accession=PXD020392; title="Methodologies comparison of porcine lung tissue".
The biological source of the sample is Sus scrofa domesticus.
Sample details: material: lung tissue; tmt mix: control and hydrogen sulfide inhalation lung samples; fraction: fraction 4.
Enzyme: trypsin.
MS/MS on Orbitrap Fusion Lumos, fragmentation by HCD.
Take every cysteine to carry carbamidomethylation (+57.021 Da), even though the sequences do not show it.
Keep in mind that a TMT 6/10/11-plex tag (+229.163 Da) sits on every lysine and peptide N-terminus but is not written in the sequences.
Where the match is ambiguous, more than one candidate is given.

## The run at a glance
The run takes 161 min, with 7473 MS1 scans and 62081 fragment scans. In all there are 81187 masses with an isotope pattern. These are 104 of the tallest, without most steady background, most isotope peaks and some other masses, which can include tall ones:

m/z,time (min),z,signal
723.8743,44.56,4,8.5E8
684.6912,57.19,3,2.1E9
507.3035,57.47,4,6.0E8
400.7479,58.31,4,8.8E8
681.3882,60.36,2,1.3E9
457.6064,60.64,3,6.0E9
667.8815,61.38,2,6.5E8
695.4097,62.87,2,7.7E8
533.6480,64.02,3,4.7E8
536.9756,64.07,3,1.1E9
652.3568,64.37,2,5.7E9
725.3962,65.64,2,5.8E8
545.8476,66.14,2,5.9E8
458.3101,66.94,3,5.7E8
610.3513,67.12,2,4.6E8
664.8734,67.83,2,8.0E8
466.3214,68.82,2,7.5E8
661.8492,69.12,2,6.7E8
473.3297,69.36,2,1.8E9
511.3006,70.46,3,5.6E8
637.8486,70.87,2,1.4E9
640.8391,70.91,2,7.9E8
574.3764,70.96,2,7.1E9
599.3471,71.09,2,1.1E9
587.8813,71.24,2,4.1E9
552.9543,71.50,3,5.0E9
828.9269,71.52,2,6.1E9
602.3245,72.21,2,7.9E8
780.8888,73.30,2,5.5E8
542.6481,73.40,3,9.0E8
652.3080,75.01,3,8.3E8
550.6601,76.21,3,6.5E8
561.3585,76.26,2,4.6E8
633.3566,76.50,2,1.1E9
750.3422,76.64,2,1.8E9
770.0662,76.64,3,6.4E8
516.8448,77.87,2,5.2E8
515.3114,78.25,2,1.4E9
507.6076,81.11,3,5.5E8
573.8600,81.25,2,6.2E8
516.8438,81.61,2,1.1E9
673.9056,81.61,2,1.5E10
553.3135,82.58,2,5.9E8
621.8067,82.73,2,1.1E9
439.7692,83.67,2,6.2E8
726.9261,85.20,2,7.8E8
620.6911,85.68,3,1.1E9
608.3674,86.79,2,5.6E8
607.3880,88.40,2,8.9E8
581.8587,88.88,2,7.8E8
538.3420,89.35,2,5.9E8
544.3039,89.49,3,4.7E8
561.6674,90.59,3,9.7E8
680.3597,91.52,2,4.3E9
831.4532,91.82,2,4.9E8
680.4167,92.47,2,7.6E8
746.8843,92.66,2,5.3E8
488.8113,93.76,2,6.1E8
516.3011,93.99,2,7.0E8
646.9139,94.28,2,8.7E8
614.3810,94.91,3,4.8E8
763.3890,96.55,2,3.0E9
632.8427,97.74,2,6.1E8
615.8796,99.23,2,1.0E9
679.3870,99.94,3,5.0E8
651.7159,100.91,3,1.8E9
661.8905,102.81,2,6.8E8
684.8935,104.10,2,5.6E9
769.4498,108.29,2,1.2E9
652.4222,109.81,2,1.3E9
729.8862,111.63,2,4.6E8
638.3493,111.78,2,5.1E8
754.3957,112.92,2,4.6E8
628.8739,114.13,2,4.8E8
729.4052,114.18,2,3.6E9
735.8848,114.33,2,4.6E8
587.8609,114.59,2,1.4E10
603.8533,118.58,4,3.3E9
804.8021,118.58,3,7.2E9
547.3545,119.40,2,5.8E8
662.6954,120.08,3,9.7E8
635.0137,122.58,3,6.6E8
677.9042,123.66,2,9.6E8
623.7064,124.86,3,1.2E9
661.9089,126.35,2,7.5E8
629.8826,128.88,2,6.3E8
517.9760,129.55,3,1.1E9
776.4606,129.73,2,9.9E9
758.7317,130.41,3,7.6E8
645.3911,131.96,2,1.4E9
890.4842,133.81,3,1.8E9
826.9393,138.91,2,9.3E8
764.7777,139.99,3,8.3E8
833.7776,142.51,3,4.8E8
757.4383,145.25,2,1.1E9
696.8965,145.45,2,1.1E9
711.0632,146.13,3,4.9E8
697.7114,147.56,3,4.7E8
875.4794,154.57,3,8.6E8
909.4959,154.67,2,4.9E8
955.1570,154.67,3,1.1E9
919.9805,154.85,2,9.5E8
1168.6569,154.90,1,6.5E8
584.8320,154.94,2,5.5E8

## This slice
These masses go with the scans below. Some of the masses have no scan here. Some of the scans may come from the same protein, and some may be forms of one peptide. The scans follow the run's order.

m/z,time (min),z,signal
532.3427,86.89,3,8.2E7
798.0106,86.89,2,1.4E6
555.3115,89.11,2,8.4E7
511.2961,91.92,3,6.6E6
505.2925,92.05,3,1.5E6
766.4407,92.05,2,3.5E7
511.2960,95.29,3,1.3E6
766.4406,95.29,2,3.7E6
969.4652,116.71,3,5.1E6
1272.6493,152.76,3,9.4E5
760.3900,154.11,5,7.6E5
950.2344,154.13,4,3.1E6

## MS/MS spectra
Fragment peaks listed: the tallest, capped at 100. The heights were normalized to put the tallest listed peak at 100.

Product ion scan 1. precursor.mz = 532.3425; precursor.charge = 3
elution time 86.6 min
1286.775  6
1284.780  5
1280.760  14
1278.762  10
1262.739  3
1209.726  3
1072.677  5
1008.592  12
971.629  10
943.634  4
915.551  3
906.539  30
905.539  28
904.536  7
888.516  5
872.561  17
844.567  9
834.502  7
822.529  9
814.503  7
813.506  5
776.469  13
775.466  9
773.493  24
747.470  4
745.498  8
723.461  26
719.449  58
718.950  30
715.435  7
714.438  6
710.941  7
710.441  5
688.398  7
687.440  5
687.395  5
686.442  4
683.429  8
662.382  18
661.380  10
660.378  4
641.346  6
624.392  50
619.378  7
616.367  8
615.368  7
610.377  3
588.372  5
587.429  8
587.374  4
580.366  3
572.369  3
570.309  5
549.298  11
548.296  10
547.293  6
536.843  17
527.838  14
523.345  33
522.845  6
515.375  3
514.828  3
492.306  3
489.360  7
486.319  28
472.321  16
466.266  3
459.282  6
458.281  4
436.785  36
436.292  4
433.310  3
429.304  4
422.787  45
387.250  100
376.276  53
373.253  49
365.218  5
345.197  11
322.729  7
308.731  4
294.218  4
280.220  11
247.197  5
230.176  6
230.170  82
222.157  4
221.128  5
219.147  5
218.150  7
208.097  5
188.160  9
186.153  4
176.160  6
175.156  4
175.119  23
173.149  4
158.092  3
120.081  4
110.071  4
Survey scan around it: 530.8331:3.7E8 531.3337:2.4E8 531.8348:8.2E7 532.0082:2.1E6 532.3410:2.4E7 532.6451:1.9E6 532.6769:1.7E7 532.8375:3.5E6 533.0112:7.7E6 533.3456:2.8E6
Rank 1: KGEVVTFK
How sure: high
From: Integrin alpha-1 (A0A8D0W0S7)
Peak assignments: 387.250 = b3^2, 230.170 = cleaved tag, 376.276 = y1, 624.392 = y3, 436.785 = b4^2, 523.345 = y2, 486.319 = b5^2, 723.461 = y4, 773.493 = b3, 872.561 = b4, 536.843 = b6^2, 527.838 = b6-H2O^2, 1008.592 = y7, 971.629 = b5, 822.529 = y5, 844.567 = a4, 745.498 = a3, 587.429 = b1, 322.729 = b2^2, 1072.677 = b6, 120.081 = immonium F, 294.218 = b1^2, 943.634 = a5, 610.377 = b7^2

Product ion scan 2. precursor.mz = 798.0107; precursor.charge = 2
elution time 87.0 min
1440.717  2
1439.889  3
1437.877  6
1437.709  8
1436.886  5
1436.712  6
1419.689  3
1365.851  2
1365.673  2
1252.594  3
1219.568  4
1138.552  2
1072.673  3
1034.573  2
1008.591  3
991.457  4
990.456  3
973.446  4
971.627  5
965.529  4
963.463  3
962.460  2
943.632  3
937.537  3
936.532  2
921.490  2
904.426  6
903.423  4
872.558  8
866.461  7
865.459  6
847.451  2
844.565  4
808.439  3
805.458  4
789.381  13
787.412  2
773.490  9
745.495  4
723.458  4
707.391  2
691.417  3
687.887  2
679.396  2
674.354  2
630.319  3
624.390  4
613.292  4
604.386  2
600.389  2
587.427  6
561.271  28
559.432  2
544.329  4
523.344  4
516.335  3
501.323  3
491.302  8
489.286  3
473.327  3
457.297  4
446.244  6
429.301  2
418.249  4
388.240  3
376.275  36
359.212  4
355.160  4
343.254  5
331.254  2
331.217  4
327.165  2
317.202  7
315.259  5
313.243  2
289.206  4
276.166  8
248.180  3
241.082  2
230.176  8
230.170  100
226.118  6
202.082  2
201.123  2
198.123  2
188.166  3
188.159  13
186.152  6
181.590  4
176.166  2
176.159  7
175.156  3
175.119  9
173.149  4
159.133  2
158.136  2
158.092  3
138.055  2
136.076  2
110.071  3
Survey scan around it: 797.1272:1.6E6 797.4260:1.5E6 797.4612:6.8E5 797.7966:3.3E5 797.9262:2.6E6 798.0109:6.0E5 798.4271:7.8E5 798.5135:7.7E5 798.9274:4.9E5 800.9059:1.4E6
Same neutral mass as scan 1, at another charge and at about the same time. Shared peaks include scan 1's b4, b5, b6, y1, y2, y3, y4 and y7.
Rank 1: KGEVVTFK
How sure: high
From: Integrin alpha-1 (A0A8D0W0S7)
Peak assignments: 230.170 = cleaved tag, 376.275 = y1, 773.490 = b3, 872.558 = b4, 587.427 = b1, 971.627 = b5, 624.390 = y3, 844.565 = a4, 723.458 = y4, 523.344 = y2, 745.495 = a3, 1008.591 = y7, 943.632 = a5, 1072.673 = b6, 559.432 = a1

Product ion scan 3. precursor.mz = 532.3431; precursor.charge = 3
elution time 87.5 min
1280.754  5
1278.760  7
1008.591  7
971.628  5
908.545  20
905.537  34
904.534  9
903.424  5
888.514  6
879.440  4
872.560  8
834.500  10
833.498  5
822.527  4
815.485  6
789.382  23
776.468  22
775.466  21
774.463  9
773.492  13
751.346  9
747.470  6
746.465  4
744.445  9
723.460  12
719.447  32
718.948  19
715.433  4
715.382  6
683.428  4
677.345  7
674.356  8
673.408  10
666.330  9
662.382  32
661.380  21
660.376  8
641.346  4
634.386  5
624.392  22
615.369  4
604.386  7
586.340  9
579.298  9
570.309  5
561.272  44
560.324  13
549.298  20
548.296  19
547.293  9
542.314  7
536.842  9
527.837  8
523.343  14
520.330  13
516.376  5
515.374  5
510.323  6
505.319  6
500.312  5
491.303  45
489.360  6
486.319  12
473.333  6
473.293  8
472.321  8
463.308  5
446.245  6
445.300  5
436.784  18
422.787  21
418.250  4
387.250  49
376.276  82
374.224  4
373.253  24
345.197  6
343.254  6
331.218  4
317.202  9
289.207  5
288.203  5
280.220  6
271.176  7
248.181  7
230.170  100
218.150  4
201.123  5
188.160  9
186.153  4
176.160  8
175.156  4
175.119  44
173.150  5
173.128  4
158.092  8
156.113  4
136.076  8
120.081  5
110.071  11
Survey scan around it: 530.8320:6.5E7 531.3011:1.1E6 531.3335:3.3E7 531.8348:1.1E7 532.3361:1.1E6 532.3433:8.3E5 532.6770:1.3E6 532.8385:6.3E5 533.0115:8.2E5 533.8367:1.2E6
The same neutral mass as scan 2, in a different charge state. The peaks in common include that scan's b3, b4, b5, y1, y2, y3, y4 and y7.
Rank 1: KGEVVTFK
How sure: high
From: Integrin alpha-1 (A0A8D0W0S7)
Peak assignments: 230.170 = cleaved tag, 376.276 = y1, 387.250 = b3^2, 624.392 = y3, 436.784 = b4^2, 523.343 = y2, 773.492 = b3, 486.319 = b5^2, 723.460 = y4, 536.842 = b6^2, 872.560 = b4, 527.837 = b6-H2O^2, 1008.591 = y7, 120.081 = immonium F, 971.628 = b5, 822.527 = y5
Likely interfering peptide: SEDLDNSIDK [z=3] - 446.245 = b2, 491.303 = y2, 561.272 = b3, 604.386 = y3, 674.356 = b4, 789.382 = b5, 903.424 = b6

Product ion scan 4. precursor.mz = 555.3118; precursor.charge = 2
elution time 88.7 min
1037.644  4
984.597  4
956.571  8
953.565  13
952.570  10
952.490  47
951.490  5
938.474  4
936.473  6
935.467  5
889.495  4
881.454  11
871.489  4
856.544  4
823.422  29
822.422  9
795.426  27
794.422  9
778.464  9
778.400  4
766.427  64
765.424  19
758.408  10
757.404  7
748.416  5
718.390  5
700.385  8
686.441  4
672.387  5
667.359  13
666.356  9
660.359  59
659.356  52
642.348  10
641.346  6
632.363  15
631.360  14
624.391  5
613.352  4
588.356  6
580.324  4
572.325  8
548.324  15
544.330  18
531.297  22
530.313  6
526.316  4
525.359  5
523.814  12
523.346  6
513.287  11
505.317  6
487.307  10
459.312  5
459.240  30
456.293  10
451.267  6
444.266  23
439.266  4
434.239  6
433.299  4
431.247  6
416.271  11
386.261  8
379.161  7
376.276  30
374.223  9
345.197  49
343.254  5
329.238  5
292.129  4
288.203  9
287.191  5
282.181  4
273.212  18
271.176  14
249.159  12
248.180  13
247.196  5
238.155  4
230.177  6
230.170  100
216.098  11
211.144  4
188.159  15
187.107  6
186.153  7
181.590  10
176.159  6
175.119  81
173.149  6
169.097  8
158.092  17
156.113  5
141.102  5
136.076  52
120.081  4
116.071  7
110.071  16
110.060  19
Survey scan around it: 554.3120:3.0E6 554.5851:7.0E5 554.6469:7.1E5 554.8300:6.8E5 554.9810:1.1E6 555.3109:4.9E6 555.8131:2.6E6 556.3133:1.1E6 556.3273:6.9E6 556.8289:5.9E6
Rank 1: DVSQYIR
How sure: high
From: Lysozyme C-2 (P12068)
Peak assignments: 230.170 = cleaved tag, 175.119 = y1, 136.076 = immonium Y, 659.356 = b4, 345.197 = b1, 444.266 = b2, 531.297 = b3, 765.424 = y6, 158.092 = y1-NH3, 271.176 = y2-NH3, 631.360 = a4, 416.271 = a2, 513.287 = b3-H2O, 288.203 = y2, 822.422 = b5, 794.422 = a5, 666.356 = y5, 379.161 = internal SQY, 451.267 = y3, 434.239 = y3-NH3, 641.346 = b4-H2O

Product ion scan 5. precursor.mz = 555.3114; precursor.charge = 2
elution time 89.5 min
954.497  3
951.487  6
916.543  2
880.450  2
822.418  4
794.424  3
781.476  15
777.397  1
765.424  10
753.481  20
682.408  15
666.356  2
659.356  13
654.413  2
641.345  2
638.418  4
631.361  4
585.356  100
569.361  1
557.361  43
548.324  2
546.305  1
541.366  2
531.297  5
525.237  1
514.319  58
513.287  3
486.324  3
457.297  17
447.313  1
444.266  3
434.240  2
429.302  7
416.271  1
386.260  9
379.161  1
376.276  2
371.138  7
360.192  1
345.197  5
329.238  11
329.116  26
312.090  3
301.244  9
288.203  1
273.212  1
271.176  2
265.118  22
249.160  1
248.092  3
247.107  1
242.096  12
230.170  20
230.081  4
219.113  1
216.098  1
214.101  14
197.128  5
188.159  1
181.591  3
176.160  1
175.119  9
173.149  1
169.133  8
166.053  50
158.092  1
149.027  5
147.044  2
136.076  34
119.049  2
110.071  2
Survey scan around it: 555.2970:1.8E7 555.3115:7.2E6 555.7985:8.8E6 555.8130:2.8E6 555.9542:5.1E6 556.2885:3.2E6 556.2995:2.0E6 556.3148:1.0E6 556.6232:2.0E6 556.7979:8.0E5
The same precursor as scan 4. Recurring here: that scan's b2, b3, b4, b5, y1, y2, y5 and y6.
Rank 1: DVSQYIR
How sure: high
From: Lysozyme C-2 (P12068)
Peak assignments: 136.076 = immonium Y, 230.170 = cleaved tag, 659.356 = b4, 765.424 = y6, 175.119 = y1, 345.197 = b1, 531.297 = b3, 631.361 = a4, 822.418 = b5, 794.424 = a5, 444.266 = b2, 513.287 = b3-H2O, 666.356 = y5, 641.345 = b4-H2O, 271.176 = y2-NH3, 434.240 = y3-NH3, 158.092 = y1-NH3, 546.305 = precursor-H2O^2, 288.203 = y2, 416.271 = a2

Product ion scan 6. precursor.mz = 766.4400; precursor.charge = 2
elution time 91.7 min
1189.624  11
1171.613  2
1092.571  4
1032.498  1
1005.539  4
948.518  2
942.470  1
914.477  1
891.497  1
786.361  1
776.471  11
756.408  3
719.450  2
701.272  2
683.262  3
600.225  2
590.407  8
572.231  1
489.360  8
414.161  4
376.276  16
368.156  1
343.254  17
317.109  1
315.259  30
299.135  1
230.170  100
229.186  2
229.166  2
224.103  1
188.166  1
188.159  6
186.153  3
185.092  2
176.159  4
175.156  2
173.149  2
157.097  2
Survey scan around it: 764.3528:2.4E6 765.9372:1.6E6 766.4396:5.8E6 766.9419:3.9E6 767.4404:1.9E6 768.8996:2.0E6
Rank 1: IPSGGDGETLK
How sure: high
From: Integrin alpha-1 (A0A8D0W0S7)
Peak assignments: 230.170 = cleaved tag, 315.259 = a1, 343.254 = b1, 376.276 = y1, 776.471 = y5, 1189.624 = y10, 590.407 = y3, 489.360 = y2, 414.161 = internal PSGGD, 1092.571 = y9, 1005.539 = y8, 756.408 = b6, 1171.613 = y10-H2O, 948.518 = y7, 157.097 = internal PS-CO, 719.450 = y4, 185.092 = internal PS, 891.497 = y6, 942.470 = b8, 317.109 = internal SGGD, 299.135 = internal PSGG, 914.477 = a8

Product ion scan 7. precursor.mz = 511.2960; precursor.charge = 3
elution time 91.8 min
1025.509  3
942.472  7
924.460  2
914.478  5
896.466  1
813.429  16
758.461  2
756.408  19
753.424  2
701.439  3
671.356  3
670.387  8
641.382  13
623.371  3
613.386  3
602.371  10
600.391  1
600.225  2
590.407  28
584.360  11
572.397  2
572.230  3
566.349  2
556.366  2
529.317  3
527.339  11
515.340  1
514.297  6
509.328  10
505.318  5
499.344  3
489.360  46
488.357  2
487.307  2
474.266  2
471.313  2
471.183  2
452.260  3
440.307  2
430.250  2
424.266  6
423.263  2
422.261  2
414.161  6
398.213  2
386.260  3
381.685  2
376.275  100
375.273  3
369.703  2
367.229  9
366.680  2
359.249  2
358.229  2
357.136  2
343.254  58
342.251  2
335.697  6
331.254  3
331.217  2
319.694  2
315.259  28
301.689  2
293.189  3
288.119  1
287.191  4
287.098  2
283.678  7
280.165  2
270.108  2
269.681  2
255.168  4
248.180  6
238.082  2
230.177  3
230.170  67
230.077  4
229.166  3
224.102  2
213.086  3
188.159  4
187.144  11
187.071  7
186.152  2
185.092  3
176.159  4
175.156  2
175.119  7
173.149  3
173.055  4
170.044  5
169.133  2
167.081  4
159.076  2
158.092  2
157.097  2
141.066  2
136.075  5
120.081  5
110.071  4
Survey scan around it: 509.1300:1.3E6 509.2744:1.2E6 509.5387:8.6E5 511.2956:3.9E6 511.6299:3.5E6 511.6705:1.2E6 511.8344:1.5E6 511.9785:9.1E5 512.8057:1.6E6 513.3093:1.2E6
Same neutral mass as scan 6, in a different charge state and at about the same time. Shared peaks include that scan's b1, b6, b8, y1, y2 and y3.
Rank 1: IPSGGDGETLK
How sure: high
From: Integrin alpha-1 (A0A8D0W0S7)
Peak assignments: 376.275 = y1, 230.170 = cleaved tag, 343.254 = b1, 489.360 = y2, 590.407 = y3, 315.259 = a1, 756.408 = b6, 813.429 = b7, 641.382 = b5, 527.339 = b3, 584.360 = b4, 509.328 = b3-H2O, 942.472 = b8, 187.071 = internal GE, 414.161 = internal PSGGD, 914.478 = a8, 173.055 = internal GD, 230.077 = internal GGD, 287.191 = y3-NH3^2, 167.081 = internal PS-H2O, 499.344 = a3, 185.092 = internal PS, 701.439 = y4-H2O, 1025.509 = b9-H2O, 613.386 = a5, 623.371 = b5-H2O, 359.249 = y1-NH3, 758.461 = y5-H2O, 270.108 = internal GET-H2O, 440.307 = b2, 556.366 = a4, 572.397 = y3-H2O, 924.460 = b8-H2O, 566.349 = b4-H2O, 471.183 = internal PSGGDG, 159.076 = internal GE-CO, 287.098 = internal GGDG, 157.097 = internal PS-CO, 288.119 = internal GET

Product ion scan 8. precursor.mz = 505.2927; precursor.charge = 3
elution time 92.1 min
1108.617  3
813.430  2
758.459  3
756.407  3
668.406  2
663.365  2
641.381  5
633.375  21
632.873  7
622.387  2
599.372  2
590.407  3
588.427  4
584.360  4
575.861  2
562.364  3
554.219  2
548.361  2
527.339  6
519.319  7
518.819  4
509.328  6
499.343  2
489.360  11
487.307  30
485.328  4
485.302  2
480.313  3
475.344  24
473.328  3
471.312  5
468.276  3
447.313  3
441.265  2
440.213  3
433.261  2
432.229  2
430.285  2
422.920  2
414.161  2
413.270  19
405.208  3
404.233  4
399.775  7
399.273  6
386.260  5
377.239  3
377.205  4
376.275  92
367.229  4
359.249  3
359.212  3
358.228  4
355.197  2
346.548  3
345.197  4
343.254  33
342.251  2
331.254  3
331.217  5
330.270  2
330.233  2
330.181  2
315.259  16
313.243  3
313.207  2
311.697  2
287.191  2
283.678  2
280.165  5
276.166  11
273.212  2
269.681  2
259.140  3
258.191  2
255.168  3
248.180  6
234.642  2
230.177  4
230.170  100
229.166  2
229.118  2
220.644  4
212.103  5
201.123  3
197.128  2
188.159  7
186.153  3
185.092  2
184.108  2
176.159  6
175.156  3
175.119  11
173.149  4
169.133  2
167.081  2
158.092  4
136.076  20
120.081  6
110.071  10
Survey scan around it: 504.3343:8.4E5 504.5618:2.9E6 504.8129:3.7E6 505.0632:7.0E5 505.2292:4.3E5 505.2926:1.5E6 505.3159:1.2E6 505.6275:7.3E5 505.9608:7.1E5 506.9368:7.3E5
Compared with scan 6, this peptide measures about 18.01 Da lighter. Recurring here: scan 6's b1, b6, y1, y2 and y3. Moved by the same mass: that scan's y5 to 758.459.
Rank 1: IPSGGDGE[Dehydrated]TLK
How sure: medium
Next best: IPSGGDGET[Dehydrated]LK - very low
From: Integrin alpha-1 (A0A8D0W0S7)
Peak assignments (best match): 230.170 = cleaved tag, 376.275 = y1, 343.254 = b1, 315.259 = a1, 489.360 = y2, 509.328 = b3-H2O, 527.339 = b3, 641.381 = b5, 584.360 = b4, 590.407 = y3, 359.249 = y1-NH3, 758.459 = y5, 756.407 = b6, 499.343 = a3, 287.191 = y3-NH3^2, 813.430 = b7, 414.161 = internal PSGGD

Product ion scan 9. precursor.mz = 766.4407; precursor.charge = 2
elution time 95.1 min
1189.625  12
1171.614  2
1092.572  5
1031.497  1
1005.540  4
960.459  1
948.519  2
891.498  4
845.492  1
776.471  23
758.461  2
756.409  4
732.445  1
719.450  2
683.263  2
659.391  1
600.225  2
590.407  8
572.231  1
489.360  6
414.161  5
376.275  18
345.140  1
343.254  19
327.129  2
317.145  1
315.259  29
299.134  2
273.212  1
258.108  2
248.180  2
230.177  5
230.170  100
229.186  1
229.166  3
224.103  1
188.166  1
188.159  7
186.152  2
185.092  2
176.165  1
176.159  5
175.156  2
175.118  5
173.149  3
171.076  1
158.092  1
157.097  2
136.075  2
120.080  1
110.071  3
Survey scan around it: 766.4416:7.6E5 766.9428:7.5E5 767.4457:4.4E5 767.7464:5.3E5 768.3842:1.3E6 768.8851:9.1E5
The same neutral mass as scan 7, at another charge, but 3 min later. The peaks in common include that scan's b1, b6, y1, y2 and y3.
Rank 1: IPSGGDGETLK
How sure: high
From: Integrin alpha-1 (A0A8D0W0S7)
Peak assignments: 230.170 = cleaved tag, 315.259 = a1, 776.471 = y5, 343.254 = b1, 376.275 = y1, 1189.625 = y10, 590.407 = y3, 489.360 = y2, 414.161 = internal PSGGD, 1092.572 = y9, 756.409 = b6, 891.498 = y6, 1005.540 = y8, 185.092 = internal PS, 948.519 = y7, 299.134 = internal PSGG, 719.450 = y4, 1171.614 = y10-H2O, 758.461 = y5-H2O, 157.097 = internal PS-CO

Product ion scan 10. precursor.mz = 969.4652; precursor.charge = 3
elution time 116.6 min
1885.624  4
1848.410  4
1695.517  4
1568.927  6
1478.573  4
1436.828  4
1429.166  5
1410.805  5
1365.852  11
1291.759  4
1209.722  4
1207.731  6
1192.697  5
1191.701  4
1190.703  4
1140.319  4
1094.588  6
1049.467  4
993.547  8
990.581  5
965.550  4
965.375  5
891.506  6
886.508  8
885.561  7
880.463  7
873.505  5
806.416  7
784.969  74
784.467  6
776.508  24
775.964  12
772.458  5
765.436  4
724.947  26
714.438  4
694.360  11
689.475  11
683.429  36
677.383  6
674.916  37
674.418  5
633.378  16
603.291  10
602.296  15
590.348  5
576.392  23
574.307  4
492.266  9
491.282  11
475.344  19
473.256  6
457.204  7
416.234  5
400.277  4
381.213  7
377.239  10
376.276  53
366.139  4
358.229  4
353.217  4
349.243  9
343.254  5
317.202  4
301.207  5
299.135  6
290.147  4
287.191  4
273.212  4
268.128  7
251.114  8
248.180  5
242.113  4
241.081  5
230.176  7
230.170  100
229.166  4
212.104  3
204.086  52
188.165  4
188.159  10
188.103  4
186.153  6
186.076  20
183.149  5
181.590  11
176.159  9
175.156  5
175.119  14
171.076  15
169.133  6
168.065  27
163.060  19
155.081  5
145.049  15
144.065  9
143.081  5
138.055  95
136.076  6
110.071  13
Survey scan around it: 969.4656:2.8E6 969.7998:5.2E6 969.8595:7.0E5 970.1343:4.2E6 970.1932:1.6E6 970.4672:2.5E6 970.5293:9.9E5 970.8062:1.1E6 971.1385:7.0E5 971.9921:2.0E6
Rank 1: FN[Glycan:HexNAc2Hex7]VSLTVK
How sure: fairly high
From: Integrin alpha-1 (A0A8D0W0S7)
Peak assignments: 230.170 = cleaved tag, 138.055 = HexNAc fragment, 784.969 = Y1^2, 376.276 = y1, 204.086 = HexNAc, 683.429 = Y0^2, 168.065 = HexNAc-2H2O, 776.508 = y5, 576.392 = y3, 186.076 = HexNAc-H2O, 475.344 = y2, 491.282 = b2, 1365.852 = Y0, 689.475 = y4, 377.239 = b1, 349.243 = a1, 144.065 = HexNAc fragment, 886.508 = Y2^2, 891.506 = b6, 677.383 = b4, 1568.927 = Y1, 873.505 = b6-H2O, 590.348 = b3, 990.581 = b7, 772.458 = b5-H2O, 366.139 = HexHexNAc

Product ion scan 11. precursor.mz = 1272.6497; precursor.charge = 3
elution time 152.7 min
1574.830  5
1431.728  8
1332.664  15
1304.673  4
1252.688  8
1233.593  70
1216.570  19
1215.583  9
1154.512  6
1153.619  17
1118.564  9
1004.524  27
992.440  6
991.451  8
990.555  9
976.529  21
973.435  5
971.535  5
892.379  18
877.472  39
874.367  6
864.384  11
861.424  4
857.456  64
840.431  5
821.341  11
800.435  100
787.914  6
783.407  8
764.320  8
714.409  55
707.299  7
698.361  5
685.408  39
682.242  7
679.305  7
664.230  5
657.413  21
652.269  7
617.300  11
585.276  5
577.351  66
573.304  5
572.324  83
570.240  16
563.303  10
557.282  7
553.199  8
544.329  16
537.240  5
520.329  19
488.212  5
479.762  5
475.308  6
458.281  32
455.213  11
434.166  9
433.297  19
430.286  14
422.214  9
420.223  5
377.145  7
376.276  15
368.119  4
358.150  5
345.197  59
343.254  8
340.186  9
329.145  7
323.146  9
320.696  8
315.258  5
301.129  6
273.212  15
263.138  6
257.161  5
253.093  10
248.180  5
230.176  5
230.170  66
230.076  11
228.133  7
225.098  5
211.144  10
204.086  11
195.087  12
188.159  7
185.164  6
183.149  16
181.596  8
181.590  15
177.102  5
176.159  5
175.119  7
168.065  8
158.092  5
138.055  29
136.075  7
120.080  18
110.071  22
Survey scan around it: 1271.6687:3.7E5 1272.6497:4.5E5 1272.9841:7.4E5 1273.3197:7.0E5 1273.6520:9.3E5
Rank 1: DLNLDGFNDVVIGAPLEDDHGGAVYIYHGSGK
How sure: high
From: Integrin alpha-1 (A0A8D0W0S7)
Peak assignments: 800.435 = b5, 572.324 = b3, 1233.593 = b9, 577.351 = y4, 230.170 = cleaved tag, 857.456 = b6, 345.197 = b1, 714.409 = y5, 685.408 = b4, 877.472 = y6, 458.281 = b2, 1004.524 = b7, 110.071 = immonium H, 976.529 = a7, 657.413 = a4, 520.329 = y3, 433.297 = y2, 1216.570 = b9-NH3, 120.080 = immonium F, 1153.619 = y8, 544.329 = a3, 183.149 = internal PL-CO, 570.240 = internal PLEDD, 1332.664 = b10, 376.276 = y1, 430.286 = a2, 195.087 = internal HG, 230.076 = internal ND, 455.213 = internal PLED, 211.144 = internal PL, 253.093 = internal DH, 323.146 = internal HGGA, 434.166 = internal DGFN, 1215.583 = b9-H2O, 990.555 = y7, 340.186 = internal PLE, 1118.564 = b8, 783.407 = b5-NH3, 1252.688 = y9, 1431.728 = b11, 136.075 = immonium Y, 329.145 = internal NDV, 228.133 = internal LN, 707.299 = internal PLEDDH, 377.145 = internal FND, 301.129 = internal YH, 787.914 = y13^2, 263.138 = internal VY, 225.098 = internal DH-CO, 358.150 = internal YHG, 840.431 = b6-NH3, 1574.830 = y13, 368.119 = internal DDH, 1304.673 = a10

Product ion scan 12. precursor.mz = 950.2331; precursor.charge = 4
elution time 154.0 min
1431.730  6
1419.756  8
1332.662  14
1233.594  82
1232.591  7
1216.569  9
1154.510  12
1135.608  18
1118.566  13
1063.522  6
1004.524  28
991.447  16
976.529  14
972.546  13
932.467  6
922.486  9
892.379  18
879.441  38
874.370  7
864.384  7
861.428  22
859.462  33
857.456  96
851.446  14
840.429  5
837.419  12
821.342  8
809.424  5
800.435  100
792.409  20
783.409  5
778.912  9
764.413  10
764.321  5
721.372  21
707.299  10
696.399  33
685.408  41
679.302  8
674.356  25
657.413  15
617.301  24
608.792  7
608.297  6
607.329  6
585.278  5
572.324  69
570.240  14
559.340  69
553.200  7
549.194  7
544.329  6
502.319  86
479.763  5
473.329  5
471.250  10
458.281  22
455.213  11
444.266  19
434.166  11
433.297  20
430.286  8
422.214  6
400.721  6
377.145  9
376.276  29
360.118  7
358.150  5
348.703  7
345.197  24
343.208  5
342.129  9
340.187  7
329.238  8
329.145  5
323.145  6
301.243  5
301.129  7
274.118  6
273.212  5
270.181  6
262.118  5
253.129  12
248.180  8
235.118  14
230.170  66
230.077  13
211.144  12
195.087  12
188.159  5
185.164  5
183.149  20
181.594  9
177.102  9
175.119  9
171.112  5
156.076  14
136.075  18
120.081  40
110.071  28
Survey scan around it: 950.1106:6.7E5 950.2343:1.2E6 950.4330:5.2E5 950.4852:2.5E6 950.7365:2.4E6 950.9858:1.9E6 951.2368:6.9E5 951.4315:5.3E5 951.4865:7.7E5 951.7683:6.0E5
Against scan 11, this peptide measures about 18.02 Da lighter. The peaks in common include that scan's b6, b7, b8, b9, b10, b11, y1 and y2. Shifted by that mass: that scan's y4 to 559.340, y5 to 696.399, y6 to 859.462, y7 to 972.546, y8 to 1135.608.
Rank 1: DLNLDGFNDVVIGAPLEDDHGGAVYIYHGS[Dehydrated]GK
How sure: fairly high
From: Integrin alpha-1 (A0A8D0W0S7)
Peak assignments: 800.435 = b5, 857.456 = b6, 502.319 = y3, 1233.594 = b9, 572.324 = b3, 559.340 = y4, 230.170 = cleaved tag, 685.408 = b4, 120.081 = immonium F, 696.399 = y5, 859.462 = y6, 376.276 = y1, 1004.524 = b7, 110.071 = immonium H, 345.197 = b1, 458.281 = b2, 433.297 = y2, 183.149 = internal PL-CO, 136.075 = immonium Y, 1135.608 = y8, 657.413 = a4, 570.240 = internal PLEDD, 976.529 = a7, 1332.662 = b10, 230.077 = internal ND, 972.546 = y7, 1118.566 = b8, 195.087 = internal HG, 211.144 = internal PL, 455.213 = internal PLED, 434.166 = internal DGFN, 707.299 = internal PLEDDH, 778.912 = y13^2, 1216.569 = b9-NH3, 377.145 = internal FND, 1419.756 = y12, 430.286 = a2, 348.703 = y5^2, 340.187 = y5-NH3^2, 301.129 = internal YH, 544.329 = a3, 1063.522 = y18^2, 323.145 = internal HGGA, 1431.730 = b11, 270.181 = internal VIG, 840.429 = b6-NH3, 262.118 = internal FN, 171.112 = internal IG, 358.150 = internal YHG, 783.409 = b5-NH3, 329.145 = internal NDV

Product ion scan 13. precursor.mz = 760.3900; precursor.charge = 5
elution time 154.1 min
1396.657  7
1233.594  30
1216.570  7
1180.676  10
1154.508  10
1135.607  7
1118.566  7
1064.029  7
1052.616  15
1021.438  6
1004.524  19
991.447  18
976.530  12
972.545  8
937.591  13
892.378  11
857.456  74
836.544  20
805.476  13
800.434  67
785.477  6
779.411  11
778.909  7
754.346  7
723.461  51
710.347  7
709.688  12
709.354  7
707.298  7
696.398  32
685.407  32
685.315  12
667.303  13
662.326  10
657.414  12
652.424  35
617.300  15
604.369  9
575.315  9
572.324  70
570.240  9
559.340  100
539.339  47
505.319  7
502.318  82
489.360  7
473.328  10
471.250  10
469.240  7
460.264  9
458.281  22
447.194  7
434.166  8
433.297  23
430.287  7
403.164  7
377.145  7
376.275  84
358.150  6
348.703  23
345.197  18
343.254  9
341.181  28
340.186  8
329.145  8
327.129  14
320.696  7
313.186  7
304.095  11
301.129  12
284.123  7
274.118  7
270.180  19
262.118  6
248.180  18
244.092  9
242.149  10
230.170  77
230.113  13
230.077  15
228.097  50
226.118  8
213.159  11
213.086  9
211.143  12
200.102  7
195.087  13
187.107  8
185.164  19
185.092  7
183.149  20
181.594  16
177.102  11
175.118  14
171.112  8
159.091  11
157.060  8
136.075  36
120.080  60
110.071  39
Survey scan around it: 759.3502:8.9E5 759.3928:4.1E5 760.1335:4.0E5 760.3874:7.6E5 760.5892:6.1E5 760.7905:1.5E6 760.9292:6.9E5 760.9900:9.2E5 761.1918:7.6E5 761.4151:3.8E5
The same neutral mass as scan 12, at another charge and at about the same time. The peaks in common include that scan's y2, y3, y4, y5, y5^2, y7, y8 and y13^2.
Rank 1: DLNLDGFNDVVIGAPLEDDHGGAVYIYHGS[Dehydrated]GK
How sure: fairly high
From: Integrin alpha-1 (A0A8D0W0S7)
Peak assignments: 559.340 = y4, 376.275 = y1, 502.318 = y3, 230.170 = cleaved tag, 857.456 = b6, 572.324 = b3, 800.434 = b5, 120.080 = immonium F, 110.071 = immonium H, 136.075 = immonium Y, 685.407 = b4, 696.398 = y5, 1233.594 = b9, 348.703 = y5^2, 433.297 = y2, 458.281 = b2, 183.149 = internal PL-CO, 185.164 = internal VI-CO, 270.180 = internal VIG, 1004.524 = b7, 345.197 = b1, 230.077 = internal ND, 195.087 = internal HG, 211.143 = internal PL, 657.414 = a4, 976.530 = a7, 709.688 = y18^3 isotope, 301.129 = internal YH, 213.159 = internal VI, 779.411 = y13^2 isotope, 242.149 = internal IGA, 570.240 = internal PLEDD, 226.118 = internal GAP, 340.186 = y5-NH3^2, 171.112 = internal IG, 434.166 = internal DGFN, 972.545 = y7, 329.145 = internal NDV, 1216.570 = b9-NH3, 430.287 = a2, 377.145 = internal FND, 1118.566 = b8, 707.298 = internal PLEDDH, 1135.607 = y8, 778.909 = y13^2, 709.354 = y18^3, 358.150 = internal YHG, 262.118 = internal FN

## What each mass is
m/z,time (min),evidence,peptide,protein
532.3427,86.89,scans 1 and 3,KGEVVTFK,Integrin alpha-1 (A0A8D0W0S7)
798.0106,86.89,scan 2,KGEVVTFK,Integrin alpha-1 (A0A8D0W0S7)
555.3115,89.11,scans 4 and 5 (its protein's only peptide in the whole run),DVSQYIR,Lysozyme C-2 (P12068) (rests on one peptide)
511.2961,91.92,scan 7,IPSGGDGETLK,Integrin alpha-1 (A0A8D0W0S7)
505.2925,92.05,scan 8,IPSGGDGE[Dehydrated]TLK (site uncertain),Integrin alpha-1 (A0A8D0W0S7)
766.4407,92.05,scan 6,IPSGGDGETLK,Integrin alpha-1 (A0A8D0W0S7)
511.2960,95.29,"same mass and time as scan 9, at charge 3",IPSGGDGETLK,Integrin alpha-1 (A0A8D0W0S7)
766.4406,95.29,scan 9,IPSGGDGETLK,Integrin alpha-1 (A0A8D0W0S7)
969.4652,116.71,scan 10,FN[Glycan:HexNAc2Hex7]VSLTVK,Integrin alpha-1 (A0A8D0W0S7)
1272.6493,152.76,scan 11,DLNLDGFNDVVIGAPLEDDHGGAVYIYHGSGK,Integrin alpha-1 (A0A8D0W0S7)
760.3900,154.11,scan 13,DLNLDGFNDVVIGAPLEDDHGGAVYIYHGS[Dehydrated]GK,Integrin alpha-1 (A0A8D0W0S7)
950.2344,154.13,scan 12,DLNLDGFNDVVIGAPLEDDHGGAVYIYHGS[Dehydrated]GK,Integrin alpha-1 (A0A8D0W0S7)

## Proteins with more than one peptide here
- Scans 1, 2, 3, 6, 7, 8, 9, 10, 11, 12 and 13: 4 peptides of Integrin alpha-1 (A0A8D0W0S7). These scans cover residues 587-618, 628-638, 846-853 and 902-909 of its 1185 residues.